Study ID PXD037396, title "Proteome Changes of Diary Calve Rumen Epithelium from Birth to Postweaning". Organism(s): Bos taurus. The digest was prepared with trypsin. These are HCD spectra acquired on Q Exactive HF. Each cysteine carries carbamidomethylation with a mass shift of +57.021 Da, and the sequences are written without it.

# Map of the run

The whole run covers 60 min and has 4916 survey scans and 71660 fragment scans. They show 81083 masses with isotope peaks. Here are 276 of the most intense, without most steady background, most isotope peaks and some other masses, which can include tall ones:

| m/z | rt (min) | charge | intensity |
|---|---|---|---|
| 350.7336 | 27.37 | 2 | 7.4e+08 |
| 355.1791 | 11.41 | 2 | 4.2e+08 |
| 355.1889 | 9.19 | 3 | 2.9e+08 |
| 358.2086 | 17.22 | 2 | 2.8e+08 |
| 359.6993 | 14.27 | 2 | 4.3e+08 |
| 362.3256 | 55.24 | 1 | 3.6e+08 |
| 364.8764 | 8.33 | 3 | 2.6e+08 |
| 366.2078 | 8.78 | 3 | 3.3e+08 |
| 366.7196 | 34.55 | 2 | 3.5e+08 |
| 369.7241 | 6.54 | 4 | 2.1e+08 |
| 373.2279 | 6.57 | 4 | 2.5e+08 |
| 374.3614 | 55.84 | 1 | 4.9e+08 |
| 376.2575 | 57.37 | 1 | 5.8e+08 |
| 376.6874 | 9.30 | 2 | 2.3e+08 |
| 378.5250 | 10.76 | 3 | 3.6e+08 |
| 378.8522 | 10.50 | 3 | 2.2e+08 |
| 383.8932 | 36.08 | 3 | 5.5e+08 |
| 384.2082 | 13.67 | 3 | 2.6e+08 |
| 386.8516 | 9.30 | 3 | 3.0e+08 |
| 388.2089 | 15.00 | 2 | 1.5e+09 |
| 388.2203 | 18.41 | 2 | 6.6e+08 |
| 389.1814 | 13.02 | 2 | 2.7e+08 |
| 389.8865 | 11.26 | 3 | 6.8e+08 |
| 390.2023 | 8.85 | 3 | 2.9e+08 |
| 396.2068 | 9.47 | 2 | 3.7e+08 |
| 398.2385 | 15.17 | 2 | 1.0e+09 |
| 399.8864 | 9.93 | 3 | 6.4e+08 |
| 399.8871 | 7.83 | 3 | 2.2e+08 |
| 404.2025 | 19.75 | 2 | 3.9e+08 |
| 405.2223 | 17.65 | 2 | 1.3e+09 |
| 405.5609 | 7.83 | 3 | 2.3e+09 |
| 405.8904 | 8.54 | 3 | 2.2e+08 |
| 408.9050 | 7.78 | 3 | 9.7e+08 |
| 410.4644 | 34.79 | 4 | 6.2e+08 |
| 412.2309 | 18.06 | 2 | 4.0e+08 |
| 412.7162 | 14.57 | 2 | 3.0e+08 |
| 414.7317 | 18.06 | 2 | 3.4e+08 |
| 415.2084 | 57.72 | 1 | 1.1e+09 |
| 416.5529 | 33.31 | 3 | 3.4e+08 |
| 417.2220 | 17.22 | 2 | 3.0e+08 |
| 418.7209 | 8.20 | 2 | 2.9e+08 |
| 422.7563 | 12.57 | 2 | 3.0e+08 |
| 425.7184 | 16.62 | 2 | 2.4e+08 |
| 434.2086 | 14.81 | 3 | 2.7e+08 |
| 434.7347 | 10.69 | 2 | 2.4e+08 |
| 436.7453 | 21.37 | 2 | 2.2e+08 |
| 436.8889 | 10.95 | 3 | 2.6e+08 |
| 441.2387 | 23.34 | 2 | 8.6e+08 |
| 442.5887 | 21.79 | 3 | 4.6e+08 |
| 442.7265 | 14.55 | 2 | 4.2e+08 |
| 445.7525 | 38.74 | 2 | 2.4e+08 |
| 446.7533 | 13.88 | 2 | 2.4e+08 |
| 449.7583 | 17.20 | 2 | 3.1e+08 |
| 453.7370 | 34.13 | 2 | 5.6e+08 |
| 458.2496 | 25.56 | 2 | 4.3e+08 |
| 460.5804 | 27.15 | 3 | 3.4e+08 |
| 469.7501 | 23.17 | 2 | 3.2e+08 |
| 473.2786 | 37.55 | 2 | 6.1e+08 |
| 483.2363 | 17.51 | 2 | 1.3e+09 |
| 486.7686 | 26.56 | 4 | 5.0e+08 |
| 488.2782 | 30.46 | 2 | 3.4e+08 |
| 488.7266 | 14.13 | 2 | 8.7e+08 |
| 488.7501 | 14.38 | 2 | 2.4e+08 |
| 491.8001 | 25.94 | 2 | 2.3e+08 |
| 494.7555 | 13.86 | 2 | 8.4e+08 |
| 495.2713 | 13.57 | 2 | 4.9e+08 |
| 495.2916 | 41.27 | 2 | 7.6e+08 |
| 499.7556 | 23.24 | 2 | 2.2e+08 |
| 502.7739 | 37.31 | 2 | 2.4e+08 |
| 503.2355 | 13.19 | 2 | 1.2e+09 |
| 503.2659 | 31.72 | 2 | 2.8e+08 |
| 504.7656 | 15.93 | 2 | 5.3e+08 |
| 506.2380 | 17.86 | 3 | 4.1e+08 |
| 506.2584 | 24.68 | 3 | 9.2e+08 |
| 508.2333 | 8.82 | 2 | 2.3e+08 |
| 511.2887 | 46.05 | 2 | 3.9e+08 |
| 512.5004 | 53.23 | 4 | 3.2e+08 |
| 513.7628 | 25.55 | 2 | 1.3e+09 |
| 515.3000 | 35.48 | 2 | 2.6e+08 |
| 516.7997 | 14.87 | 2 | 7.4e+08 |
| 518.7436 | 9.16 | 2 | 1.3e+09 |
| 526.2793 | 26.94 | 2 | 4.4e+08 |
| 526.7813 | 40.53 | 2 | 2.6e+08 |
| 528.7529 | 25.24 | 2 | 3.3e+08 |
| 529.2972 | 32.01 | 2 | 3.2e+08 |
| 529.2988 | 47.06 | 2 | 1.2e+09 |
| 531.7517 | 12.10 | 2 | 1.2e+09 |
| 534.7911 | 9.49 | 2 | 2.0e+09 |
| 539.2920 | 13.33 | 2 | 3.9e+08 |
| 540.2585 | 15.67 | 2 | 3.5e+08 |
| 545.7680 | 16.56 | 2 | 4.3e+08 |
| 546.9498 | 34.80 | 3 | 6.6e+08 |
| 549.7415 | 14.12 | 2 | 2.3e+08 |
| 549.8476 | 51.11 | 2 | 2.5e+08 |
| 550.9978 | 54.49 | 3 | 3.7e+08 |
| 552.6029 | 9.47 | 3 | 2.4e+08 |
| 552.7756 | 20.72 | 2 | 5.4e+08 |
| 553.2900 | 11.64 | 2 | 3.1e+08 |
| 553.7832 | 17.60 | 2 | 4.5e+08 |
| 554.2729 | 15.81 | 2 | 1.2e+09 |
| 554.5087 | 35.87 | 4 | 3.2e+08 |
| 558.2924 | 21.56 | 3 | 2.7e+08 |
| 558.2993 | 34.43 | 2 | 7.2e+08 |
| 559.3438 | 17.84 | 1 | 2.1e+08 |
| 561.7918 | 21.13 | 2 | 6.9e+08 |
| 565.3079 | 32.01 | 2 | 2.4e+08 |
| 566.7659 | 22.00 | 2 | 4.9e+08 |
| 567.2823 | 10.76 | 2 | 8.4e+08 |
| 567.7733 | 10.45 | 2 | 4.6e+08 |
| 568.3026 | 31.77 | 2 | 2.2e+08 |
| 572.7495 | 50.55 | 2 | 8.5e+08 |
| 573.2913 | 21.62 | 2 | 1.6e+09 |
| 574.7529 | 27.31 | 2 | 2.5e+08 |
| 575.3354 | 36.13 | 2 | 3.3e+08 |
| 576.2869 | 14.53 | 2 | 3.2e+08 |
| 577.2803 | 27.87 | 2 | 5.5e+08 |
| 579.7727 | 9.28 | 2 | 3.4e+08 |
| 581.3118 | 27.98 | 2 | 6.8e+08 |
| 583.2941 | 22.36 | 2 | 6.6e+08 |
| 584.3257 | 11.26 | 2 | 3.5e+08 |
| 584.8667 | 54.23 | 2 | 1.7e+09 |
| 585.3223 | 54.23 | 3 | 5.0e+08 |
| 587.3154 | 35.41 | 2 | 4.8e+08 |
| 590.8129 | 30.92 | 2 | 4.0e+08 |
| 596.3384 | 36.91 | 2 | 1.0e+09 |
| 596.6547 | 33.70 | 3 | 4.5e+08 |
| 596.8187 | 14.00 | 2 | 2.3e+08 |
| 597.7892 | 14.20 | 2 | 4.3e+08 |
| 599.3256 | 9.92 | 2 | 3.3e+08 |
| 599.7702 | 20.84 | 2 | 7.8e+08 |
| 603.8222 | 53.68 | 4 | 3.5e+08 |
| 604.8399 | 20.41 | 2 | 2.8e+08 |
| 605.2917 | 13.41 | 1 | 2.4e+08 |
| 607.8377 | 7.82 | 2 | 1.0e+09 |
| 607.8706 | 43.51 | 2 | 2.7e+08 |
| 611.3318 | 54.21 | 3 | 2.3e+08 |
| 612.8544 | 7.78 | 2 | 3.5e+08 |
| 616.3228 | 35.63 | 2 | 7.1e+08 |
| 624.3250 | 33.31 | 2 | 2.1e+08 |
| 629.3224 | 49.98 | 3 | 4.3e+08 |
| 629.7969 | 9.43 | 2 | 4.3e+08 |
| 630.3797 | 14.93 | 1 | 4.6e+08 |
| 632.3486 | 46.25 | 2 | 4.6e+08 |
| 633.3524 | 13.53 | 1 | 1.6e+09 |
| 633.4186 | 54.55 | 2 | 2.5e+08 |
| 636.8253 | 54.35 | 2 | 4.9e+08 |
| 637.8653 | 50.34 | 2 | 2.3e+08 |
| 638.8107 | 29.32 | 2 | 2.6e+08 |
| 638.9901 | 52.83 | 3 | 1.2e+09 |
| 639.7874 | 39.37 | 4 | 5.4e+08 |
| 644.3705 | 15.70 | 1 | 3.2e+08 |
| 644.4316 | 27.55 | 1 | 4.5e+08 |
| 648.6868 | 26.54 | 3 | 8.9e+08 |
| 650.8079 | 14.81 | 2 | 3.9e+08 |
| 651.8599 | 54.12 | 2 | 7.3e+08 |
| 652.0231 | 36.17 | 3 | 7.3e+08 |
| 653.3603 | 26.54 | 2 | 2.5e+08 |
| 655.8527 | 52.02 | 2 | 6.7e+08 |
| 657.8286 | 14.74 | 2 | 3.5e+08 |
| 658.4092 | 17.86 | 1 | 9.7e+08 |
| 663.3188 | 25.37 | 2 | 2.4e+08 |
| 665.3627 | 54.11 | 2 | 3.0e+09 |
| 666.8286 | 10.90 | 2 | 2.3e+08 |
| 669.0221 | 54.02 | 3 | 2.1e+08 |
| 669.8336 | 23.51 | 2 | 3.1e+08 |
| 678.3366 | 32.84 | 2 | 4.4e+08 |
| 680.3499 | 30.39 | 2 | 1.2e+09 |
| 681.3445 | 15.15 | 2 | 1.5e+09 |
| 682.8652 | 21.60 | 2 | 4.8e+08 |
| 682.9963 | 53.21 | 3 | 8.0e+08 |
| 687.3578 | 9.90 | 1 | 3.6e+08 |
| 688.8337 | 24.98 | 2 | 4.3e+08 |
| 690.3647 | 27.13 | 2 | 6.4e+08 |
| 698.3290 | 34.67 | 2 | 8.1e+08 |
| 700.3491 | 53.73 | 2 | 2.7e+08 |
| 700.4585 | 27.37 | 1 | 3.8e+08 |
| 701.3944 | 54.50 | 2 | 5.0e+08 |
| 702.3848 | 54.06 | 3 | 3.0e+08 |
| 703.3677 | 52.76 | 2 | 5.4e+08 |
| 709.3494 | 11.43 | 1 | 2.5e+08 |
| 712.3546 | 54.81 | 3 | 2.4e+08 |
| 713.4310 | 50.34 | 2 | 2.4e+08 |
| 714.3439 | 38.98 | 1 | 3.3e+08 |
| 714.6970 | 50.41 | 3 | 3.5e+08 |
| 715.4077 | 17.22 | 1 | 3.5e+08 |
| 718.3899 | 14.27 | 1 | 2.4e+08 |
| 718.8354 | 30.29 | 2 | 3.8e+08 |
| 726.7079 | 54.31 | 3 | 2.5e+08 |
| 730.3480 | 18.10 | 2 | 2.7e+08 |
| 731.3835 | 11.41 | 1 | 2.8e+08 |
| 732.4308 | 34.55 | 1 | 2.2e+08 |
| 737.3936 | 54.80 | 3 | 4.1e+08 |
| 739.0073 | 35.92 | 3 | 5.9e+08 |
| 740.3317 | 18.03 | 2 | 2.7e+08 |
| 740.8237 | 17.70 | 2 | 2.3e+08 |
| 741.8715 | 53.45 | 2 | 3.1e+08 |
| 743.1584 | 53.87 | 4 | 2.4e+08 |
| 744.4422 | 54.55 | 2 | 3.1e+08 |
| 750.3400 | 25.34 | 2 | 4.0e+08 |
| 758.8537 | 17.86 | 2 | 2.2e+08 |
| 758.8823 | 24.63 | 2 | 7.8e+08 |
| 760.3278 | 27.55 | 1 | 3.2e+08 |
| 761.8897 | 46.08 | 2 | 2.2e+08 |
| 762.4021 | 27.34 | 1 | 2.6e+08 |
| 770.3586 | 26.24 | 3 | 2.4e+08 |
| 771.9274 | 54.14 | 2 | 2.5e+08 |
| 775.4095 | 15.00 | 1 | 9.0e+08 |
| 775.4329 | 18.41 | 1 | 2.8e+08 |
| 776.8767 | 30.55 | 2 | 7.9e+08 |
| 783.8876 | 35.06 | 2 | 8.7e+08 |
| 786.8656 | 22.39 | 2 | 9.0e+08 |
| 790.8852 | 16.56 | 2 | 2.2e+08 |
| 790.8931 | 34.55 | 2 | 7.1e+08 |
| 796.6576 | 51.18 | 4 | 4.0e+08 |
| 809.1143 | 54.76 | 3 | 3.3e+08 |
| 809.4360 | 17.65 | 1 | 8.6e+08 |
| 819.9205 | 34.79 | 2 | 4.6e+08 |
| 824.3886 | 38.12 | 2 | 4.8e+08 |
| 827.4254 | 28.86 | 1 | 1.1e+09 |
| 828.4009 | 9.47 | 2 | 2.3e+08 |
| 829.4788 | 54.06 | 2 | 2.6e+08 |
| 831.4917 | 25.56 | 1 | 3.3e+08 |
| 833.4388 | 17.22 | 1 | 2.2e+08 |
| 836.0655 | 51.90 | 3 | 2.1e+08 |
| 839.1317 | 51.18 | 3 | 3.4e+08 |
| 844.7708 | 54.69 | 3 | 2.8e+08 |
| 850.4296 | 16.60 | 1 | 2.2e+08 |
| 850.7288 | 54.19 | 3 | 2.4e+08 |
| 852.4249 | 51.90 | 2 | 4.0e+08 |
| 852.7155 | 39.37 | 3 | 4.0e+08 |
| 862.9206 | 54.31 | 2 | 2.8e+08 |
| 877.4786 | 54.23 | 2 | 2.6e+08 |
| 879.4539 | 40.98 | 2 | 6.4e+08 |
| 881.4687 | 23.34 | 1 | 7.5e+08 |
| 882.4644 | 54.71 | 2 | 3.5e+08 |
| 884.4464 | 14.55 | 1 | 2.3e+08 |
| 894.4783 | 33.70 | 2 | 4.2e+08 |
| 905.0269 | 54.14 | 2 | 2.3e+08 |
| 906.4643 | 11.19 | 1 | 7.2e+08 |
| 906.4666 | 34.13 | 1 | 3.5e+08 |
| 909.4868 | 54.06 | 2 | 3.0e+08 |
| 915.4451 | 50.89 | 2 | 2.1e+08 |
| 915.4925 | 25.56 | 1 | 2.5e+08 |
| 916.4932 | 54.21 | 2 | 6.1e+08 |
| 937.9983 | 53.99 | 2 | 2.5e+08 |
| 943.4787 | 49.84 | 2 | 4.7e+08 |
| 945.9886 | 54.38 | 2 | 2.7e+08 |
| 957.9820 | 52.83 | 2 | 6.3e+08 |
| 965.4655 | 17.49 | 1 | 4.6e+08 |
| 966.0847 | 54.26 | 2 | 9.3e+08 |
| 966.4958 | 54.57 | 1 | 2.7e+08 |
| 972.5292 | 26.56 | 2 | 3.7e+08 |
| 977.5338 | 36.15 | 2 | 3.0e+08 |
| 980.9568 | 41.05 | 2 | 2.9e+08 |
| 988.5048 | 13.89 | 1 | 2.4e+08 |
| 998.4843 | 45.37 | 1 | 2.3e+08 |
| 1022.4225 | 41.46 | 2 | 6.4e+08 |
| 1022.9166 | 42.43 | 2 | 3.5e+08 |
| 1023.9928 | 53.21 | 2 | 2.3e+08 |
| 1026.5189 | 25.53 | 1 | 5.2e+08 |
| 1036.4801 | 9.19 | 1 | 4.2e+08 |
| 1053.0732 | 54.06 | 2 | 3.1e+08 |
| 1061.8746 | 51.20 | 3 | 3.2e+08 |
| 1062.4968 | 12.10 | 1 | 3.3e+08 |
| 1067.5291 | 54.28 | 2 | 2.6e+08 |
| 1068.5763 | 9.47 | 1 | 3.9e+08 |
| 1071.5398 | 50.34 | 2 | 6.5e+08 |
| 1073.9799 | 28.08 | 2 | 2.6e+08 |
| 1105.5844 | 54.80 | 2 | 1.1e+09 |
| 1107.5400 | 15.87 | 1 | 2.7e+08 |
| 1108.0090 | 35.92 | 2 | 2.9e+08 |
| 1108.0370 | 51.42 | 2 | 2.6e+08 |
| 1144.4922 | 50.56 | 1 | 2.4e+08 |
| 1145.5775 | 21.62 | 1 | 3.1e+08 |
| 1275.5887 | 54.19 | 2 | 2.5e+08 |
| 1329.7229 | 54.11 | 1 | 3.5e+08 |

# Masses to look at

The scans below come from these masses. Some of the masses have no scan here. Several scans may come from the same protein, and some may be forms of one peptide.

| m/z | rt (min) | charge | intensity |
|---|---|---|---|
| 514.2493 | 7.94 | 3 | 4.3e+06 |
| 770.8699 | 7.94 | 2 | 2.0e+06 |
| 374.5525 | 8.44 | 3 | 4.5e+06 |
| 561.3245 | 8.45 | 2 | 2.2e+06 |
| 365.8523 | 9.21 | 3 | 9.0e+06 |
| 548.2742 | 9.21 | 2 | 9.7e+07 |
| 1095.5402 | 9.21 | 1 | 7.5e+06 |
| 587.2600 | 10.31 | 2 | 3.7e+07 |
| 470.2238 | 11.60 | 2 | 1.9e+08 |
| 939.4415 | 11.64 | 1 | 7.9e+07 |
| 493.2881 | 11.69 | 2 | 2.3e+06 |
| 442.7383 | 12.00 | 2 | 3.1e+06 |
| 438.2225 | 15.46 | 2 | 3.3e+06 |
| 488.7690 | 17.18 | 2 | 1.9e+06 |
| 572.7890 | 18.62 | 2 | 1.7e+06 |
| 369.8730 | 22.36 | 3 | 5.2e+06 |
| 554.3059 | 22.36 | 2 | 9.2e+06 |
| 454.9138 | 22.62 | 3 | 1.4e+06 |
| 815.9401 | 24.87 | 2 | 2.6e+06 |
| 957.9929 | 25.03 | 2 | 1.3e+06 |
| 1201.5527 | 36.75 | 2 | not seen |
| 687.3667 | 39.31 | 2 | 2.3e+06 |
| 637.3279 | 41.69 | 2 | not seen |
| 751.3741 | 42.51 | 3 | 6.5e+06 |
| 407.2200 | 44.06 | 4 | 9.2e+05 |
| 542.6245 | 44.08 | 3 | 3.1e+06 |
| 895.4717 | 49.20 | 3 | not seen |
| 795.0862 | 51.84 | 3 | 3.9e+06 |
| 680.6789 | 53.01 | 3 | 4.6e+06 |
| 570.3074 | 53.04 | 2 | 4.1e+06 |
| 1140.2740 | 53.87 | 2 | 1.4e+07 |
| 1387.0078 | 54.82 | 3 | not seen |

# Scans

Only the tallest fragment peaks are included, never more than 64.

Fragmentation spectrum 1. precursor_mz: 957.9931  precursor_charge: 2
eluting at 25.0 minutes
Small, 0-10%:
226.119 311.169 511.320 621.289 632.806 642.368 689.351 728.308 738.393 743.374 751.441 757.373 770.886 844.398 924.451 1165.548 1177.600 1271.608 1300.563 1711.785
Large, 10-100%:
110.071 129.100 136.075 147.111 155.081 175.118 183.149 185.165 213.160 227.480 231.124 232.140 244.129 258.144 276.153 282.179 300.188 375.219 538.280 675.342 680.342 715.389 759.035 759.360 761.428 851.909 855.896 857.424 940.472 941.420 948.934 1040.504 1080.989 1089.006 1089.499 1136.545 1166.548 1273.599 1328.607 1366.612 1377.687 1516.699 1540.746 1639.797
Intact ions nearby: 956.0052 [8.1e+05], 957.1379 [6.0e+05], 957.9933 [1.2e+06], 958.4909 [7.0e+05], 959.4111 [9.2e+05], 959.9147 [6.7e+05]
First choice: VISVDKHPDADSLYVEK
Confidence: firm
Annotated peaks: y1 147.111, y2 276.153, y3 375.219, y4 538.280, y6 738.393, y8 924.451, y10 1136.545, y11 1273.599, y13 1516.699, y15++ 851.909, b2 213.160, b3 300.188, b6 642.368, b11 1177.600, b12++ 632.806, b13 1377.687, b13++ 689.351, b14 1540.746, b14++ 770.886, b15 1639.797, y1-H2O 129.100, y2-H2O 258.144, b3-H2O 282.179, b7-H2O 761.428, b13-H2O++ 680.342, a2 185.165, internal DK 244.129, H immonium 110.071, Y immonium 136.075

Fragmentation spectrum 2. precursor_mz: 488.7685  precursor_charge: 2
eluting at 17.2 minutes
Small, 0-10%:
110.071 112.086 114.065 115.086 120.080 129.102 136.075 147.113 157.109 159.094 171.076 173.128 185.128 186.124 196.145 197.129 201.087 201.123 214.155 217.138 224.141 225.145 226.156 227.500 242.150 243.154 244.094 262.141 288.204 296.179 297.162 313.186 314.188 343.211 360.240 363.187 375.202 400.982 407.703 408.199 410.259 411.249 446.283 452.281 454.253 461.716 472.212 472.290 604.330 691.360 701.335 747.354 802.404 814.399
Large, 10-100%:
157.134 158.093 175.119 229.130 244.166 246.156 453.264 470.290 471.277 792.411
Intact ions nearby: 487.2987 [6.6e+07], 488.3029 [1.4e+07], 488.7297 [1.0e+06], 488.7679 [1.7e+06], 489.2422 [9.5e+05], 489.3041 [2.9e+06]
First choice: ALTSQLTDK
Confidence: good
Annotated peaks: y1 147.113, y2 262.141, y3 363.187, y5 604.330, y6 691.360, y7 792.411, b2 185.128, y1-H2O 129.102, a2 157.134

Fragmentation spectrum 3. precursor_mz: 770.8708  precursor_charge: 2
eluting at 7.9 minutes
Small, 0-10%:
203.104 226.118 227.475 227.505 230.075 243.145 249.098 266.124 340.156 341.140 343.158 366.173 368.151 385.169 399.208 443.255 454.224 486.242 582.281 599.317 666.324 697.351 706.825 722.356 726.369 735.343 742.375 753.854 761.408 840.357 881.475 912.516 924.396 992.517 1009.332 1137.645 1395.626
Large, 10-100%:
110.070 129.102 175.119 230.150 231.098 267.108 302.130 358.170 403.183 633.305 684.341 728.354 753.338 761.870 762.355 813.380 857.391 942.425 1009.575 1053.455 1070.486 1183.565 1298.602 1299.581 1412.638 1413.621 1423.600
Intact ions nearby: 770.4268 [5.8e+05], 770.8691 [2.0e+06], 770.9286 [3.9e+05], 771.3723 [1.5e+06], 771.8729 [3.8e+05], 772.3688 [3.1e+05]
First choice: KNDLQEEPTSSHR
Confidence: firm
Annotated peaks: y1 175.119, y3 399.208, y4 486.242, y6 684.341, y7 813.380, y8 942.425, y9 1070.486, y10 1183.565, y11 1298.602, y12 1412.638, y12++ 706.825, b2 243.145, b3 358.170, b5 599.317, b6 728.354, b7 857.391, y6-H2O 666.324, y9-NH3 1053.455, y12-NH3 1395.626, b2-NH3 226.118, b3-H2O 340.156, b3-NH3 341.140, b4-NH3 454.224, b5-NH3 582.281, precursor-H2O++ 761.870, precursor-NH3++ 762.355, internal ND 230.075, internal NDL 343.158, H immonium 110.070

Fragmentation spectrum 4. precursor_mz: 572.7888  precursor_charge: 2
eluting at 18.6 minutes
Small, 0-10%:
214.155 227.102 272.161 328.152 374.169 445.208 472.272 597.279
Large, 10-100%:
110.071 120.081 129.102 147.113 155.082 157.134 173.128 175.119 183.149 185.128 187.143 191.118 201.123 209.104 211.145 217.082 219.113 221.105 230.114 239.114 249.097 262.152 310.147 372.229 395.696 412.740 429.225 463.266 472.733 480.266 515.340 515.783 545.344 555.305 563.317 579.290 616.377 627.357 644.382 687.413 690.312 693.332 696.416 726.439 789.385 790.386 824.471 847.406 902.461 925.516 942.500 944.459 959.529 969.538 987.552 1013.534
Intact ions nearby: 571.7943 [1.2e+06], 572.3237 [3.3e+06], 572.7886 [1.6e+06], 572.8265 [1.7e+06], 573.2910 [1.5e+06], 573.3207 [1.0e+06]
First choice: VTPGPNFQER
Confidence: firm
Annotated peaks: y1 175.119, y4 579.290, y5 693.332, y6 790.386, y6++ 395.696, y7 847.406, y8 944.459, y8++ 472.733, b2 201.123, a2 173.128, F immonium 120.081

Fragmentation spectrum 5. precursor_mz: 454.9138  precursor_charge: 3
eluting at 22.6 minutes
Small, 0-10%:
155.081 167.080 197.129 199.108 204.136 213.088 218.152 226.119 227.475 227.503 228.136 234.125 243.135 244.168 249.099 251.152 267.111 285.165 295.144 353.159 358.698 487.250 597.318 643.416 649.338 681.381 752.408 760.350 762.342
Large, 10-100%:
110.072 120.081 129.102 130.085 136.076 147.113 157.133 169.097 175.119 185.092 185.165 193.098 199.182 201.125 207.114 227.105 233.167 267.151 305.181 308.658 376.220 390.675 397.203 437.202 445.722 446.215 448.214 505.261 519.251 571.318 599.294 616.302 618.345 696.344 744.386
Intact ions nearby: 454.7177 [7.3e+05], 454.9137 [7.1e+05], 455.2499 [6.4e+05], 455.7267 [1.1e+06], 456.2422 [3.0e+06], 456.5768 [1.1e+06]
First choice: unidentified

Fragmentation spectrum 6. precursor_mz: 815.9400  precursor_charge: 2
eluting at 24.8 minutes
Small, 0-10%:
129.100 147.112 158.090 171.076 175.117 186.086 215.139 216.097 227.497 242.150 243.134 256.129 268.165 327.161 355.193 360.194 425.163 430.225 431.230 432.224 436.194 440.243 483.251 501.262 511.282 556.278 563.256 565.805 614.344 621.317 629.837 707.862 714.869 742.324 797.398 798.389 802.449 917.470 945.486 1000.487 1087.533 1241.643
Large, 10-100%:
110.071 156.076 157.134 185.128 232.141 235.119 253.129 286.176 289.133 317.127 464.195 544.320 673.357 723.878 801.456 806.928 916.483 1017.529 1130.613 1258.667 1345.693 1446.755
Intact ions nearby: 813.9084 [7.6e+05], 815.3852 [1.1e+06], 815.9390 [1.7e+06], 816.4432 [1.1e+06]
Against scan 2, this peptide measures about 654.34 Da heavier. The peaks in common include scan 2's b2. Shifted by that mass: scan 2's y1 to 801.456 (y7 here), y2 to 916.483 (y8 here), y3 to 1017.529 (y9 here), y5 to 1258.667 (y11 here), y6 to 1345.693 (y12 here).
First choice: ALTSQLTDKELAQGR
Confidence: firm
Annotated peaks: y1 175.117, y2 232.141, y3 360.194, y4 431.230, y5 544.320, y6 673.357, y7 801.456, y8 916.483, y9 1017.529, y10 1130.613, y10++ 565.805, y11 1258.667, y11++ 629.837, y12 1345.693, y13 1446.755, y13++ 723.878, b2 185.128, b3 286.176, b5 501.262, b6 614.344, y1-NH3 158.090, y9-NH3 1000.487, y11-NH3 1241.643, y11-NH3++ 621.317, y13-H2O++ 714.869, b3-H2O 268.165, b4-H2O 355.193, b5-H2O 483.251, a2 157.134, precursor-H2O++ 806.928, internal QG 186.086, internal LT 215.139, internal SQ 216.097, internal QL 242.150, internal EL 243.134, internal LTSQ 430.225

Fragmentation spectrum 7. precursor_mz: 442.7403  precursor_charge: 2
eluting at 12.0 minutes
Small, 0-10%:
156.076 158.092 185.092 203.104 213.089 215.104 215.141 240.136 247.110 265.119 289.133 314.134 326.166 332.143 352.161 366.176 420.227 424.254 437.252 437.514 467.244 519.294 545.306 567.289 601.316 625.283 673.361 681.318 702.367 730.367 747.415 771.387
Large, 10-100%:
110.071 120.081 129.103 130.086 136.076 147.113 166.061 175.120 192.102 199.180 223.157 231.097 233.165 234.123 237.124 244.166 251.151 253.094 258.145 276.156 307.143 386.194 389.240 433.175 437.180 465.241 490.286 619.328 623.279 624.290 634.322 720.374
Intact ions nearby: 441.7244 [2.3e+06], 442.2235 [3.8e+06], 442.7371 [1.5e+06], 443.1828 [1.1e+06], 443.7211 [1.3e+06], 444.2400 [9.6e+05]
First choice: IHDVLCK
Confidence: good
Annotated peaks: y1 147.113, y2 307.143, y3 420.227, y4 519.294, y5 634.322, y6 771.387, y6++ 386.194, b2 251.151, b3 366.176, b4 465.241, y1-H2O 129.103, y1-NH3 130.086, y2-H2O 289.133, a2 223.157, a4 437.252, internal HDV 352.161, H immonium 110.071
Another precursor seems to contribute: YTETLEK (2+, m/z 442.22): b2 265.119, y2 276.156, y3 389.240, y4 490.286, y5 619.328, y6 720.374

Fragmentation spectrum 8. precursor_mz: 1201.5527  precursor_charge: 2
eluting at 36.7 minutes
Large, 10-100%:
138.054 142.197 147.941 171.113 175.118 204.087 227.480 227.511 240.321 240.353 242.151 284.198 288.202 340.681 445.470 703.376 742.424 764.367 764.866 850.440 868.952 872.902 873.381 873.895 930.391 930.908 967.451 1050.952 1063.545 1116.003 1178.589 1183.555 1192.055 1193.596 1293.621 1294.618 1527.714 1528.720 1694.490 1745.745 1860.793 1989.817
First choice: AVLQEN(deam)GCPHDDNVFSQAELR via the M+2 peak
Confidence: good
Annotated peaks: y1 175.118, y2 288.202, y6 703.376, y7 850.440, y9 1063.545, y10 1178.589, y11 1293.621, y13 1527.714, y13++ 764.367, y15++ 872.902, y16++ 930.391, b2 171.113, b3 284.198, b8 873.381, precursor-NH3++ 1192.055, y13++ M+1 764.866, y11 M+1 1294.618, y13 M+1 1528.720

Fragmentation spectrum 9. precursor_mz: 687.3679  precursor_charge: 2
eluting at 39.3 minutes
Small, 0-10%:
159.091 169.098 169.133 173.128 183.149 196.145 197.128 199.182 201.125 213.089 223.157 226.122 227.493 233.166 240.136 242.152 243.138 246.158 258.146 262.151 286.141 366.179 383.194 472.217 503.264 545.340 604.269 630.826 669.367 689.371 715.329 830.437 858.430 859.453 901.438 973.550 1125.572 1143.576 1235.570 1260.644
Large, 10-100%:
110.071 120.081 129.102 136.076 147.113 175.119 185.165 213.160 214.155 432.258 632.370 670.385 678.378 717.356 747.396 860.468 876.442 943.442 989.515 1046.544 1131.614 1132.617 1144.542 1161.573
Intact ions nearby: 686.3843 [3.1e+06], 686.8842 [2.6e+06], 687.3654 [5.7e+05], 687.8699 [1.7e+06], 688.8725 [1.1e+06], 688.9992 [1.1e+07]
First choice: LVN(deam)GLEDSIGLSR
Confidence: firm
Annotated peaks: y1 175.119, y2 262.151, y4 432.258, y5 545.340, y6 632.370, y7 747.396, y8 876.442, y9 989.515, y10 1046.544, y11 1161.573, y12 1260.644, y12++ 630.826, b2 213.160, y8-H2O 858.430, y11-H2O 1143.576, y11-NH3 1144.542, a2 185.165, internal SI-CO 173.128, internal SI 201.125, internal SIG 258.146, internal N(deam)GL 286.141

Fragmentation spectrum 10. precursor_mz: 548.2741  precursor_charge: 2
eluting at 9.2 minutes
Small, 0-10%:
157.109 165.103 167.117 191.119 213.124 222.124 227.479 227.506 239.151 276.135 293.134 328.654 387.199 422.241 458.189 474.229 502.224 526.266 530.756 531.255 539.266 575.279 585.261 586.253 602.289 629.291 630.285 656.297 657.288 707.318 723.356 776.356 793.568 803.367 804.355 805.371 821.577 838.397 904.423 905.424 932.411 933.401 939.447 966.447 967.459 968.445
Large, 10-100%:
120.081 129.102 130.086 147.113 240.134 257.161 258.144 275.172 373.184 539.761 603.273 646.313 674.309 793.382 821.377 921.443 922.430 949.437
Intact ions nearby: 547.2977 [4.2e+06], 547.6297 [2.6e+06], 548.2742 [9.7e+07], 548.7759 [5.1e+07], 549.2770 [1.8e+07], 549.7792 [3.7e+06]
First choice: RTDETAFQK
Confidence: firm
Annotated peaks: y1 147.113, y2 275.172, y3 422.241, y6 723.356, y7 838.397, y8 939.447, b3 373.184, b4 502.224, b5 603.273, b6 674.309, b7 821.377, b8 949.437, y1-H2O 129.102, y1-NH3 130.086, y2-H2O 257.161, y2-NH3 258.144, y8-H2O 921.443, y8-NH3 922.430, b5-H2O 585.261, b5-NH3 586.253, b5-H2O++ 293.134, b6-H2O 656.297, b6-NH3 657.288, b6-H2O++ 328.654, b7-H2O 803.367, b7-NH3 804.355, b8-NH3 932.411, a4 474.229, a5 575.279, a6 646.313, a7 793.382, precursor-H2O++ 539.266, precursor-NH3++ 539.761, internal FQ 276.135, F immonium 120.081

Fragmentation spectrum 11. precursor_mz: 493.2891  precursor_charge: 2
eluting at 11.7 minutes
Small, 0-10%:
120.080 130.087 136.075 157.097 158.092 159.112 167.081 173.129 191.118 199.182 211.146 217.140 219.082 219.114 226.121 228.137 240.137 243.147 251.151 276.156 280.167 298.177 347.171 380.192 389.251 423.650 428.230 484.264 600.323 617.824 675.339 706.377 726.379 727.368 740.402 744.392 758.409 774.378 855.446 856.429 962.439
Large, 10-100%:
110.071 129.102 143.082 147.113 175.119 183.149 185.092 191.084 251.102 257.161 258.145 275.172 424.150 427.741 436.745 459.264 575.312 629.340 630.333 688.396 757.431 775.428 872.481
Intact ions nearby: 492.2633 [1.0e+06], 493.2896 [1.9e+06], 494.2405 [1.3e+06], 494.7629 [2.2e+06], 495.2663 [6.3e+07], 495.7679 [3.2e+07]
First choice: IPSIGENKK
Confidence: firm
Annotated peaks: y1 147.113, y3 389.251, y5 575.312, y6 688.396, y7 775.428, y8 872.481, y8++ 436.745, b2 211.146, b3 298.177, y1-H2O 129.102, y1-NH3 130.087, y7-H2O 757.431, y7-NH3 758.409, y8-NH3 855.446, y8-H2O++ 427.741, y8-NH3++ 428.230, b3-H2O 280.167, a2 183.149, internal PS-CO 157.097, internal PS-H2O 167.081, internal PS 185.092, internal SIG-H2O 240.137, internal NK 243.147, internal SIG 258.145

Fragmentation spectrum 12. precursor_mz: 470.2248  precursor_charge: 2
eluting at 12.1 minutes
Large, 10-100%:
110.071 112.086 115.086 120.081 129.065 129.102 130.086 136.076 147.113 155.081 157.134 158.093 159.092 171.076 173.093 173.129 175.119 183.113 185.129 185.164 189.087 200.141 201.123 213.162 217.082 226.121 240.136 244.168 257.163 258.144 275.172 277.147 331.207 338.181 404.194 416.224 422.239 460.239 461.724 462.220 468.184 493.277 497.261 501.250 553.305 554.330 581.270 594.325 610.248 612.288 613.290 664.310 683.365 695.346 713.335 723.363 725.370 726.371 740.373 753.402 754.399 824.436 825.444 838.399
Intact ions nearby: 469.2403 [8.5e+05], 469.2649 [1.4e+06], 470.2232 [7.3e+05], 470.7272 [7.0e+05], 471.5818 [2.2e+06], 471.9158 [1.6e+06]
Relative to scan 10, this peptide measures about 156.10 Da lighter. Recurring here: scan 10's y1, y2, y3, y6 and y7. Moved by the same mass: scan 10's b3 to 217.082 (b2 here).
First choice: TDETAFQK
Confidence: firm
Annotated peaks: y1 147.113, y2 275.172, y3 422.239, y4 493.277, y5 594.325, y6 723.363, y7 838.399, b2 217.082, y1-H2O 129.102, y1-NH3 130.086, y2-H2O 257.163, y2-NH3 258.144, a2 189.087, F immonium 120.081

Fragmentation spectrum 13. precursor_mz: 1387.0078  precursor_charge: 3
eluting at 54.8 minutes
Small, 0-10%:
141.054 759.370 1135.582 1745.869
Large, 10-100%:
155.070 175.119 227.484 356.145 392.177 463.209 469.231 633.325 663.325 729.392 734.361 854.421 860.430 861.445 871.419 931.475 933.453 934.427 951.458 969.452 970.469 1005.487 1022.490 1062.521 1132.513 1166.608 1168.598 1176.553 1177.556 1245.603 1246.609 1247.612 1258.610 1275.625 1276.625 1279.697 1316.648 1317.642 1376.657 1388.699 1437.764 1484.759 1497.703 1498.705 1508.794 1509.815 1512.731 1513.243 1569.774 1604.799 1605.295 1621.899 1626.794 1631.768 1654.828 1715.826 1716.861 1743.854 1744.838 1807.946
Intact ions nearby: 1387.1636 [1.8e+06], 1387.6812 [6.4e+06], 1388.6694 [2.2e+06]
First choice: LTNSYCLVAIGGSENFYSVFEGELAGTIPVVHASIAGCR
Confidence: good
Annotated peaks: y1 175.119, y3 392.177, y4 463.209, y6 663.325, y7 734.361, y8 871.419, y11 1166.608, y12 1279.697, y14 1437.764, y15 1508.794, y16 1621.899, y18 1807.946, y29++ 1512.731, y31++ 1604.799, b8 951.458, b9 1022.490, b10 1135.582, b8-H2O 933.453, b8-NH3 934.427, y29++ M+1 1513.243, y31++ M+1 1605.295

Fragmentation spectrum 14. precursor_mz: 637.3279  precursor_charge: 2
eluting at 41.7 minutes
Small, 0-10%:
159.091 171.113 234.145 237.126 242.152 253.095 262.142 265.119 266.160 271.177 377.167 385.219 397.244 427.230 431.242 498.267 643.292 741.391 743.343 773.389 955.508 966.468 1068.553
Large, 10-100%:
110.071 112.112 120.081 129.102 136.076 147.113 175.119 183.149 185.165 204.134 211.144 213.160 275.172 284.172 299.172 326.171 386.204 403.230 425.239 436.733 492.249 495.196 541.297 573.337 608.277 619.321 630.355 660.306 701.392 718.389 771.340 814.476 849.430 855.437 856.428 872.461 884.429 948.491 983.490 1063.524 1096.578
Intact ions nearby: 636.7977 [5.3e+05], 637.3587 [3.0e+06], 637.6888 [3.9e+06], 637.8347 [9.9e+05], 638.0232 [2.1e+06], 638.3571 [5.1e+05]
First choice: (+26)-ALDVMVSTFHK
Confidence: good
Annotated peaks: y1 147.113, y2 284.172, y3 431.242, y5 619.321, y6 718.389, y7 849.430, y8 948.491, y9 1063.524, b2 211.144, b3 326.171, b4 425.239, y1-H2O 129.102, y2-H2O 266.160, a2 183.149, a4 397.244, H immonium 110.071, F immonium 120.081

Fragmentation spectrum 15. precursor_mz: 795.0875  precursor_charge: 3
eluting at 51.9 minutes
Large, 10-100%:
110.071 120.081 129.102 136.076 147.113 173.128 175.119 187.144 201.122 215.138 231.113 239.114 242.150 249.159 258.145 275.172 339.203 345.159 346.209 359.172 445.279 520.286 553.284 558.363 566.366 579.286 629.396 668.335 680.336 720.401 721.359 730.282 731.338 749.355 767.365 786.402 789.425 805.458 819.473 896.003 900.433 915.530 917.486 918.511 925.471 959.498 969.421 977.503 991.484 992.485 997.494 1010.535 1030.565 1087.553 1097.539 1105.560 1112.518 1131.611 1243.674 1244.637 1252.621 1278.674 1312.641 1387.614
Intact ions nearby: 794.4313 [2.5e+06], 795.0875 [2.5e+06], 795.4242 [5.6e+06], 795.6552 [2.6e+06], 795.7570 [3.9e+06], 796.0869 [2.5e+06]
First choice: EAQLHTSPLQFTLQCALVAQK
Confidence: firm
Annotated peaks: y1 147.113, y2 275.172, y3 346.209, y4 445.279, y5 558.363, y6 629.396, y7 789.425, y8 917.486, y9 1030.565, y10 1131.611, y11 1278.674, b5 579.286, b6 680.336, b7 767.365, b9 977.503, b10 1105.560, b10++ 553.284, b11 1252.621, y1-H2O 129.102, y2-NH3 258.145, b7-H2O 749.355, b9-H2O 959.498, b10-H2O 1087.553, b12-H2O++ 668.335, b18-H2O++ 1010.535, internal TL-CO 187.144, internal TL 215.138, internal HT 239.114, internal QL 242.150, internal PLQ 339.203, internal CAL 345.159, H immonium 110.071, F immonium 120.081
Another precursor seems to contribute: SCRPNDVACVLDPVHTISHTVVSLPTFR (4+, m/z 795.15): y1 175.119, y4 520.286, y6 720.401, y7 819.473, y11 1243.674, b12 1387.614

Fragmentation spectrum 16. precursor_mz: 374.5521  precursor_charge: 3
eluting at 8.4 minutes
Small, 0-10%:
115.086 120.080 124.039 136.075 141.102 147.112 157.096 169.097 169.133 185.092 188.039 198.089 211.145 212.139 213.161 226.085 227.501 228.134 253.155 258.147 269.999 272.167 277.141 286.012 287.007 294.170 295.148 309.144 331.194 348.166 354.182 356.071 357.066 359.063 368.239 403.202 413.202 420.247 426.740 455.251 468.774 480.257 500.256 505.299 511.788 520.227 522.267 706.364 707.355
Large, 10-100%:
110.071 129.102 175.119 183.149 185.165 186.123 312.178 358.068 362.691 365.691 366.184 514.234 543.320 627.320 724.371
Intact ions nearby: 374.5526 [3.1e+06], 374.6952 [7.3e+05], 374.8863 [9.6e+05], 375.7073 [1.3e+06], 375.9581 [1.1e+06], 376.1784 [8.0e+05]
First choice: VIGKPISDHR
Confidence: firm
Annotated peaks: y1 175.119, y2 312.178, y4 514.234, y5 627.320, y6 724.371, y6++ 362.691, y7++ 426.740, y8++ 455.251, y9++ 511.788, b2 213.161, y2-H2O 294.170, y2-NH3 295.148, y6-H2O 706.364, y6-NH3 707.355, y6-NH3++ 354.182, a2 185.165, internal PI-CO 183.149, internal GK 186.123, internal PI 211.145, internal PISD 413.202, H immonium 110.071

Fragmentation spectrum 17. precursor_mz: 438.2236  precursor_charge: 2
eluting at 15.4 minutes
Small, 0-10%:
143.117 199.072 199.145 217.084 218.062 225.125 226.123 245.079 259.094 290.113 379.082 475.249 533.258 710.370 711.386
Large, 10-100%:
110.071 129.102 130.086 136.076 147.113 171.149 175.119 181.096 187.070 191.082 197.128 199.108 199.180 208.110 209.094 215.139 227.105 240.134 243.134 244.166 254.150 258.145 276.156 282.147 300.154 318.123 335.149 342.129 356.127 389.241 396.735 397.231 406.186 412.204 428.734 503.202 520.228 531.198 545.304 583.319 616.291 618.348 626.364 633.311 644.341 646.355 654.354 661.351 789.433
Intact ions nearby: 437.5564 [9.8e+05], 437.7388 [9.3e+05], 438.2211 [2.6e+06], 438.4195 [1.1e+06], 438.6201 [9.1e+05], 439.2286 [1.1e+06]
First choice: ELLNACR
Confidence: firm
Annotated peaks: y1 175.119, y2 335.149, y3 406.186, y4 520.228, y5 633.311, b2 243.134, y2-NH3 318.123, y4-NH3 503.202, y5-NH3 616.291, b2-H2O 225.125, a2 215.139

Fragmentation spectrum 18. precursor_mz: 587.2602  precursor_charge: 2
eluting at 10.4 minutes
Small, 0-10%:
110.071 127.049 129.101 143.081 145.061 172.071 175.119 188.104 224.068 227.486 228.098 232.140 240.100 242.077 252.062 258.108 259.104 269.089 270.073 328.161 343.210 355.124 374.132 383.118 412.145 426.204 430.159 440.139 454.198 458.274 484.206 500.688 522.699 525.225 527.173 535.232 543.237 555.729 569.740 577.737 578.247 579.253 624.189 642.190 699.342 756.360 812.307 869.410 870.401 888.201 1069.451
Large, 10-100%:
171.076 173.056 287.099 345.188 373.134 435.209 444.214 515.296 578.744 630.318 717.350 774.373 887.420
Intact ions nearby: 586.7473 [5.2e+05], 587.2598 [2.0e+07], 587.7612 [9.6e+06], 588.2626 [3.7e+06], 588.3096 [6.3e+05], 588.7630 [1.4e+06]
First choice: unidentified

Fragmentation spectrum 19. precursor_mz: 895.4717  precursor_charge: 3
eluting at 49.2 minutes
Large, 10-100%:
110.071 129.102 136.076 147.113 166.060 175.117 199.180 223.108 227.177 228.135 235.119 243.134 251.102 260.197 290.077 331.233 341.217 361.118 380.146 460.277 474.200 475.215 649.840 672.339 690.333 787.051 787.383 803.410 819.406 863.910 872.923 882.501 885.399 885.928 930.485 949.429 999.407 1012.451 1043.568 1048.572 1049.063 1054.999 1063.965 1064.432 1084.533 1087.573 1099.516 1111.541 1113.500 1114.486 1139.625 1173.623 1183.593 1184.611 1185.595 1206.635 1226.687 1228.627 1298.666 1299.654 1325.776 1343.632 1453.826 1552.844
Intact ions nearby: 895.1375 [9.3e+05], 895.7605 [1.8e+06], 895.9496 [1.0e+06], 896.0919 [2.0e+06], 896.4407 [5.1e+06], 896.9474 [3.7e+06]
First choice: ILCEAPMESVVQVSGTVISRPPGQK via the M+2 peak
Confidence: good
Annotated peaks: y1 147.113, y8 882.501, y12 1226.687, y13 1325.776, y14 1453.826, y20++ 1048.572, y23++ 1228.627, b2 227.177, y1-H2O 129.102, y22-H2O++ 1139.625, a2 199.180

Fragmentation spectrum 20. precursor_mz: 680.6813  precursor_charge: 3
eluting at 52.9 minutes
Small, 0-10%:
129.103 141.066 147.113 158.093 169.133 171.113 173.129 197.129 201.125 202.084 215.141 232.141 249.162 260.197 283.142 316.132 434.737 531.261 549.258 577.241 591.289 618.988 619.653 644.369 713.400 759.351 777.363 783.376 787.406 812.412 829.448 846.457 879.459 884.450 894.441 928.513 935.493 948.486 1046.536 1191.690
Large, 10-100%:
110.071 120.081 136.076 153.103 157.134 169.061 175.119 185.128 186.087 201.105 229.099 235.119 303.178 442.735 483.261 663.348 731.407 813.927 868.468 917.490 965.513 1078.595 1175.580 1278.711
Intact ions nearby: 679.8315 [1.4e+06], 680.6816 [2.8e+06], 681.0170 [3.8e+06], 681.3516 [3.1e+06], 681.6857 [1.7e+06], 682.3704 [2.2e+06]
First choice: ANPMSNFSLLPHSLLDQR
Confidence: firm
Annotated peaks: y1 175.119, y2 303.178, y5 644.369, y6 731.407, y7 868.468, y7++ 434.737, y8 965.513, y8++ 483.261, y9 1078.595, y10 1191.690, y11 1278.711, y12++ 713.400, y14++ 813.927, y15++ 879.459, y16+++ 618.988, b2 186.087, b3 283.142, y8-NH3 948.486, b2-NH3 169.061, a2 158.093, internal SL-CO 173.129, internal PM-CO 201.105, internal SL 201.125, internal SN 202.084, internal PM 229.099, internal PH 235.119, internal PMS 316.132, internal PMSNF 577.241, internal PHSLLD 663.348, H immonium 110.071, F immonium 120.081

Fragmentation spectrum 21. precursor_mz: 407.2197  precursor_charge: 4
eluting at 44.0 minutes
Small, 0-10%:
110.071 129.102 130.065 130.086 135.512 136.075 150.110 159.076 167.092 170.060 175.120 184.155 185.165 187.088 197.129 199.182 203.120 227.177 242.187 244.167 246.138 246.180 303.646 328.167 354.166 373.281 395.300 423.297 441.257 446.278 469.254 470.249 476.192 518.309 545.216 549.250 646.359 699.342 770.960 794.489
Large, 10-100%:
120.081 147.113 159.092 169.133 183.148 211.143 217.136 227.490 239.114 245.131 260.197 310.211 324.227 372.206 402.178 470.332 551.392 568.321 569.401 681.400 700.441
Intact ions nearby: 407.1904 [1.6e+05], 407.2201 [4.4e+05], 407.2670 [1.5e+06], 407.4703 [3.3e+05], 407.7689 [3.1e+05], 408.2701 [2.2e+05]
First choice: THYFWPLLVGHQK
Confidence: firm
Annotated peaks: y1 147.113, y4 469.254, y5 568.321, y6 681.400, y7 794.489, y8++ 446.278, b2 239.114, b3 402.178, b4 549.250, y1-H2O 129.102, y1-NH3 130.086, internal PLL 324.227, internal PLLV 423.297, H immonium 110.071, F immonium 120.081, Y immonium 136.075, W immonium 159.092

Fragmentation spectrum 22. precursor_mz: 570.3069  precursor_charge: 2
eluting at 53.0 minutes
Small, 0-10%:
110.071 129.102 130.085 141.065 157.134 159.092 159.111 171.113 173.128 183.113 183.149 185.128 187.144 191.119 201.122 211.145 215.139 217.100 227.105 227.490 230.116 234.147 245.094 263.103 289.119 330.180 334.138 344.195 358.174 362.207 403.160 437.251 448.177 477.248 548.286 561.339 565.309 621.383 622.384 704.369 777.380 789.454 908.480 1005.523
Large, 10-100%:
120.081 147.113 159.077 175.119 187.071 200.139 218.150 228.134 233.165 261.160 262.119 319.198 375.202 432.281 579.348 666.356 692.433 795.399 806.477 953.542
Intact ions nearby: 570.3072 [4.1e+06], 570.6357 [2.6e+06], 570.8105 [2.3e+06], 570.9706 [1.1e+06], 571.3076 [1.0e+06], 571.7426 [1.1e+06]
First choice: DAFNIFLTAK
Confidence: firm
Annotated peaks: y1 147.113, y2 218.150, y3 319.198, y4 432.281, y5 579.348, y6 692.433, y7 806.477, y8 953.542, b2 187.071, b3 334.138, y1-H2O 129.102, y1-NH3 130.085, y2-H2O 200.139, y2-NH3 201.122, y5-H2O 561.339, y7-NH3 789.454, a2 159.077, internal LT-CO 187.144, internal LT 215.139, internal NI 228.134, internal IF-CO 233.165, internal IF 261.160, internal FN 262.119, internal FLT-H2O 344.195, internal FLT 362.207, internal FNI 375.202, F immonium 120.081

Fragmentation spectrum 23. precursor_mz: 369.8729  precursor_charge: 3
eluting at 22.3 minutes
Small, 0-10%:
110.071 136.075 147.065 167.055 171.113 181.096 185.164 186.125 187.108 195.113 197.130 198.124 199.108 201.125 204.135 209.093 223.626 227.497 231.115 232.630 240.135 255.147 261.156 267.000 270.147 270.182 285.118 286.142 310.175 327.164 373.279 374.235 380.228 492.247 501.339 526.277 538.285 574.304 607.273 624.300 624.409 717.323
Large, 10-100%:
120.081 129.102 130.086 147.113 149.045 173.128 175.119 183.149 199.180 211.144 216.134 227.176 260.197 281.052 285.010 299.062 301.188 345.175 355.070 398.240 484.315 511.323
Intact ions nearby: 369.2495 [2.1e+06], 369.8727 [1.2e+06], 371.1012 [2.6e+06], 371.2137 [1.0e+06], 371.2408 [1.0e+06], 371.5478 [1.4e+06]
First choice: SKEFDQIIK
Confidence: firm
Annotated peaks: y1 147.113, y2 260.197, y3 373.279, y4 501.339, b2 216.134, b3 345.175, b4 492.247, b5 607.273, y1-H2O 129.102, y1-NH3 130.086, y4-NH3 484.315, b2-H2O 198.124, b2-NH3 199.108, b3-H2O 327.164, b6-H2O 717.323, F immonium 120.081
Another precursor seems to contribute: IILPPGK (2+, m/z 369.25): y2 204.135, b2 227.176, y3 301.188, y4 398.240, y5 511.323, y6 624.409

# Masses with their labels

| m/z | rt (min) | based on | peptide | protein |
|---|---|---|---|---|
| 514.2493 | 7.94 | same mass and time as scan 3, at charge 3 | KNDLQEEPTSSHR | LRPPRC |
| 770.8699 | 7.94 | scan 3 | KNDLQEEPTSSHR | LRPPRC |
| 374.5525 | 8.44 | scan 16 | VIGKPISDHR | ME2 |
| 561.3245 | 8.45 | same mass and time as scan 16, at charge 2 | VIGKPISDHR | ME2 |
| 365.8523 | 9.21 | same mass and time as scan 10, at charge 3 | RTDETAFQK | S100A4 |
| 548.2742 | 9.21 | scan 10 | RTDETAFQK | S100A4 |
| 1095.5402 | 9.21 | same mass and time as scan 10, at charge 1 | RTDETAFQK | S100A4 |
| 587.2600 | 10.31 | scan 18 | unknown | - |
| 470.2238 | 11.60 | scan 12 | TDETAFQK | S100A4 |
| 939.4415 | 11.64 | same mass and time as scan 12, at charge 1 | TDETAFQK | S100A4 |
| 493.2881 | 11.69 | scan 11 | IPSIGENKK | RARS1 |
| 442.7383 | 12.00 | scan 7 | IHDVLCK | LRPPRC |
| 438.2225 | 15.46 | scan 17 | ELLNACR | LRPPRC |
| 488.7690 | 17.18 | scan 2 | ALTSQLTDK | ME2 |
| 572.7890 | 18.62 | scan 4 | VTPGPNFQER | PALMD |
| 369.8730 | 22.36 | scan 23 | SKEFDQIIK | Fumarate hydratase, mitochondrial (Q148D3) |
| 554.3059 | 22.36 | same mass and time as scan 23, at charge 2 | SKEFDQIIK | Fumarate hydratase, mitochondrial (Q148D3) |
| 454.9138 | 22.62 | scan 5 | unknown | - |
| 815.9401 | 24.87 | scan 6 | ALTSQLTDKELAQGR | ME2 |
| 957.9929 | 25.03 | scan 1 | VISVDKHPDADSLYVEK | YARS1 |
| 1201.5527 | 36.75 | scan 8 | AVLQEN(deam)GCPHDDNVFSQAELR via the M+2 peak | LRPPRC |
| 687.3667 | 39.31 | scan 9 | LVN(deam)GLEDSIGLSR | LRPPRC |
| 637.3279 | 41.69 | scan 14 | (+26)-ALDVMVSTFHK | S100A4 |
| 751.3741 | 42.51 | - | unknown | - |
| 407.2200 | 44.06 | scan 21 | THYFWPLLVGHQK | LRPPRC |
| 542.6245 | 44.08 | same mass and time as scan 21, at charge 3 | THYFWPLLVGHQK | LRPPRC |
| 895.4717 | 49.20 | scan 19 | ILCEAPMESVVQVSGTVISRPPGQK via the M+2 peak | DARS2 |
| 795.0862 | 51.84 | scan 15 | EAQLHTSPLQFTLQCALVAQK | LRPPRC |
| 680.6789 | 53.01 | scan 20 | ANPMSNFSLLPHSLLDQR | SULT2B1 |
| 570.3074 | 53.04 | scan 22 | DAFNIFLTAK | LRPPRC |
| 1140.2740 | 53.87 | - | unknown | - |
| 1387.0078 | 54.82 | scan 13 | LTNSYCLVAIGGSENFYSVFEGELAGTIPVVHASIAGCR | EIF6 |

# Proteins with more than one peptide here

- Scans 2, 6 and 16: 3 peptides of Malic enzyme (ME2, A0A3Q1MWG7). These scans cover residues 334-343 and 534-548 of its 621 residues.
- Scans 3, 7, 8, 9, 15, 17, 21 and 22: 8 peptides of Leucine-rich PPR motif-containing protein, mitochondrial (LRPPRC, A0AAA9SR44). These scans cover residues 66-78, 400-420, 440-452, 494-514, 869-875, 1048-1054, 1060-1069 and 1174-1186 of its 1404 residues.
- Scans 10, 12 and 14: 3 peptides of Protein S100-A4 (S100A4, P35466). These scans cover residues 8-18 and 49-57 of its 101 residues.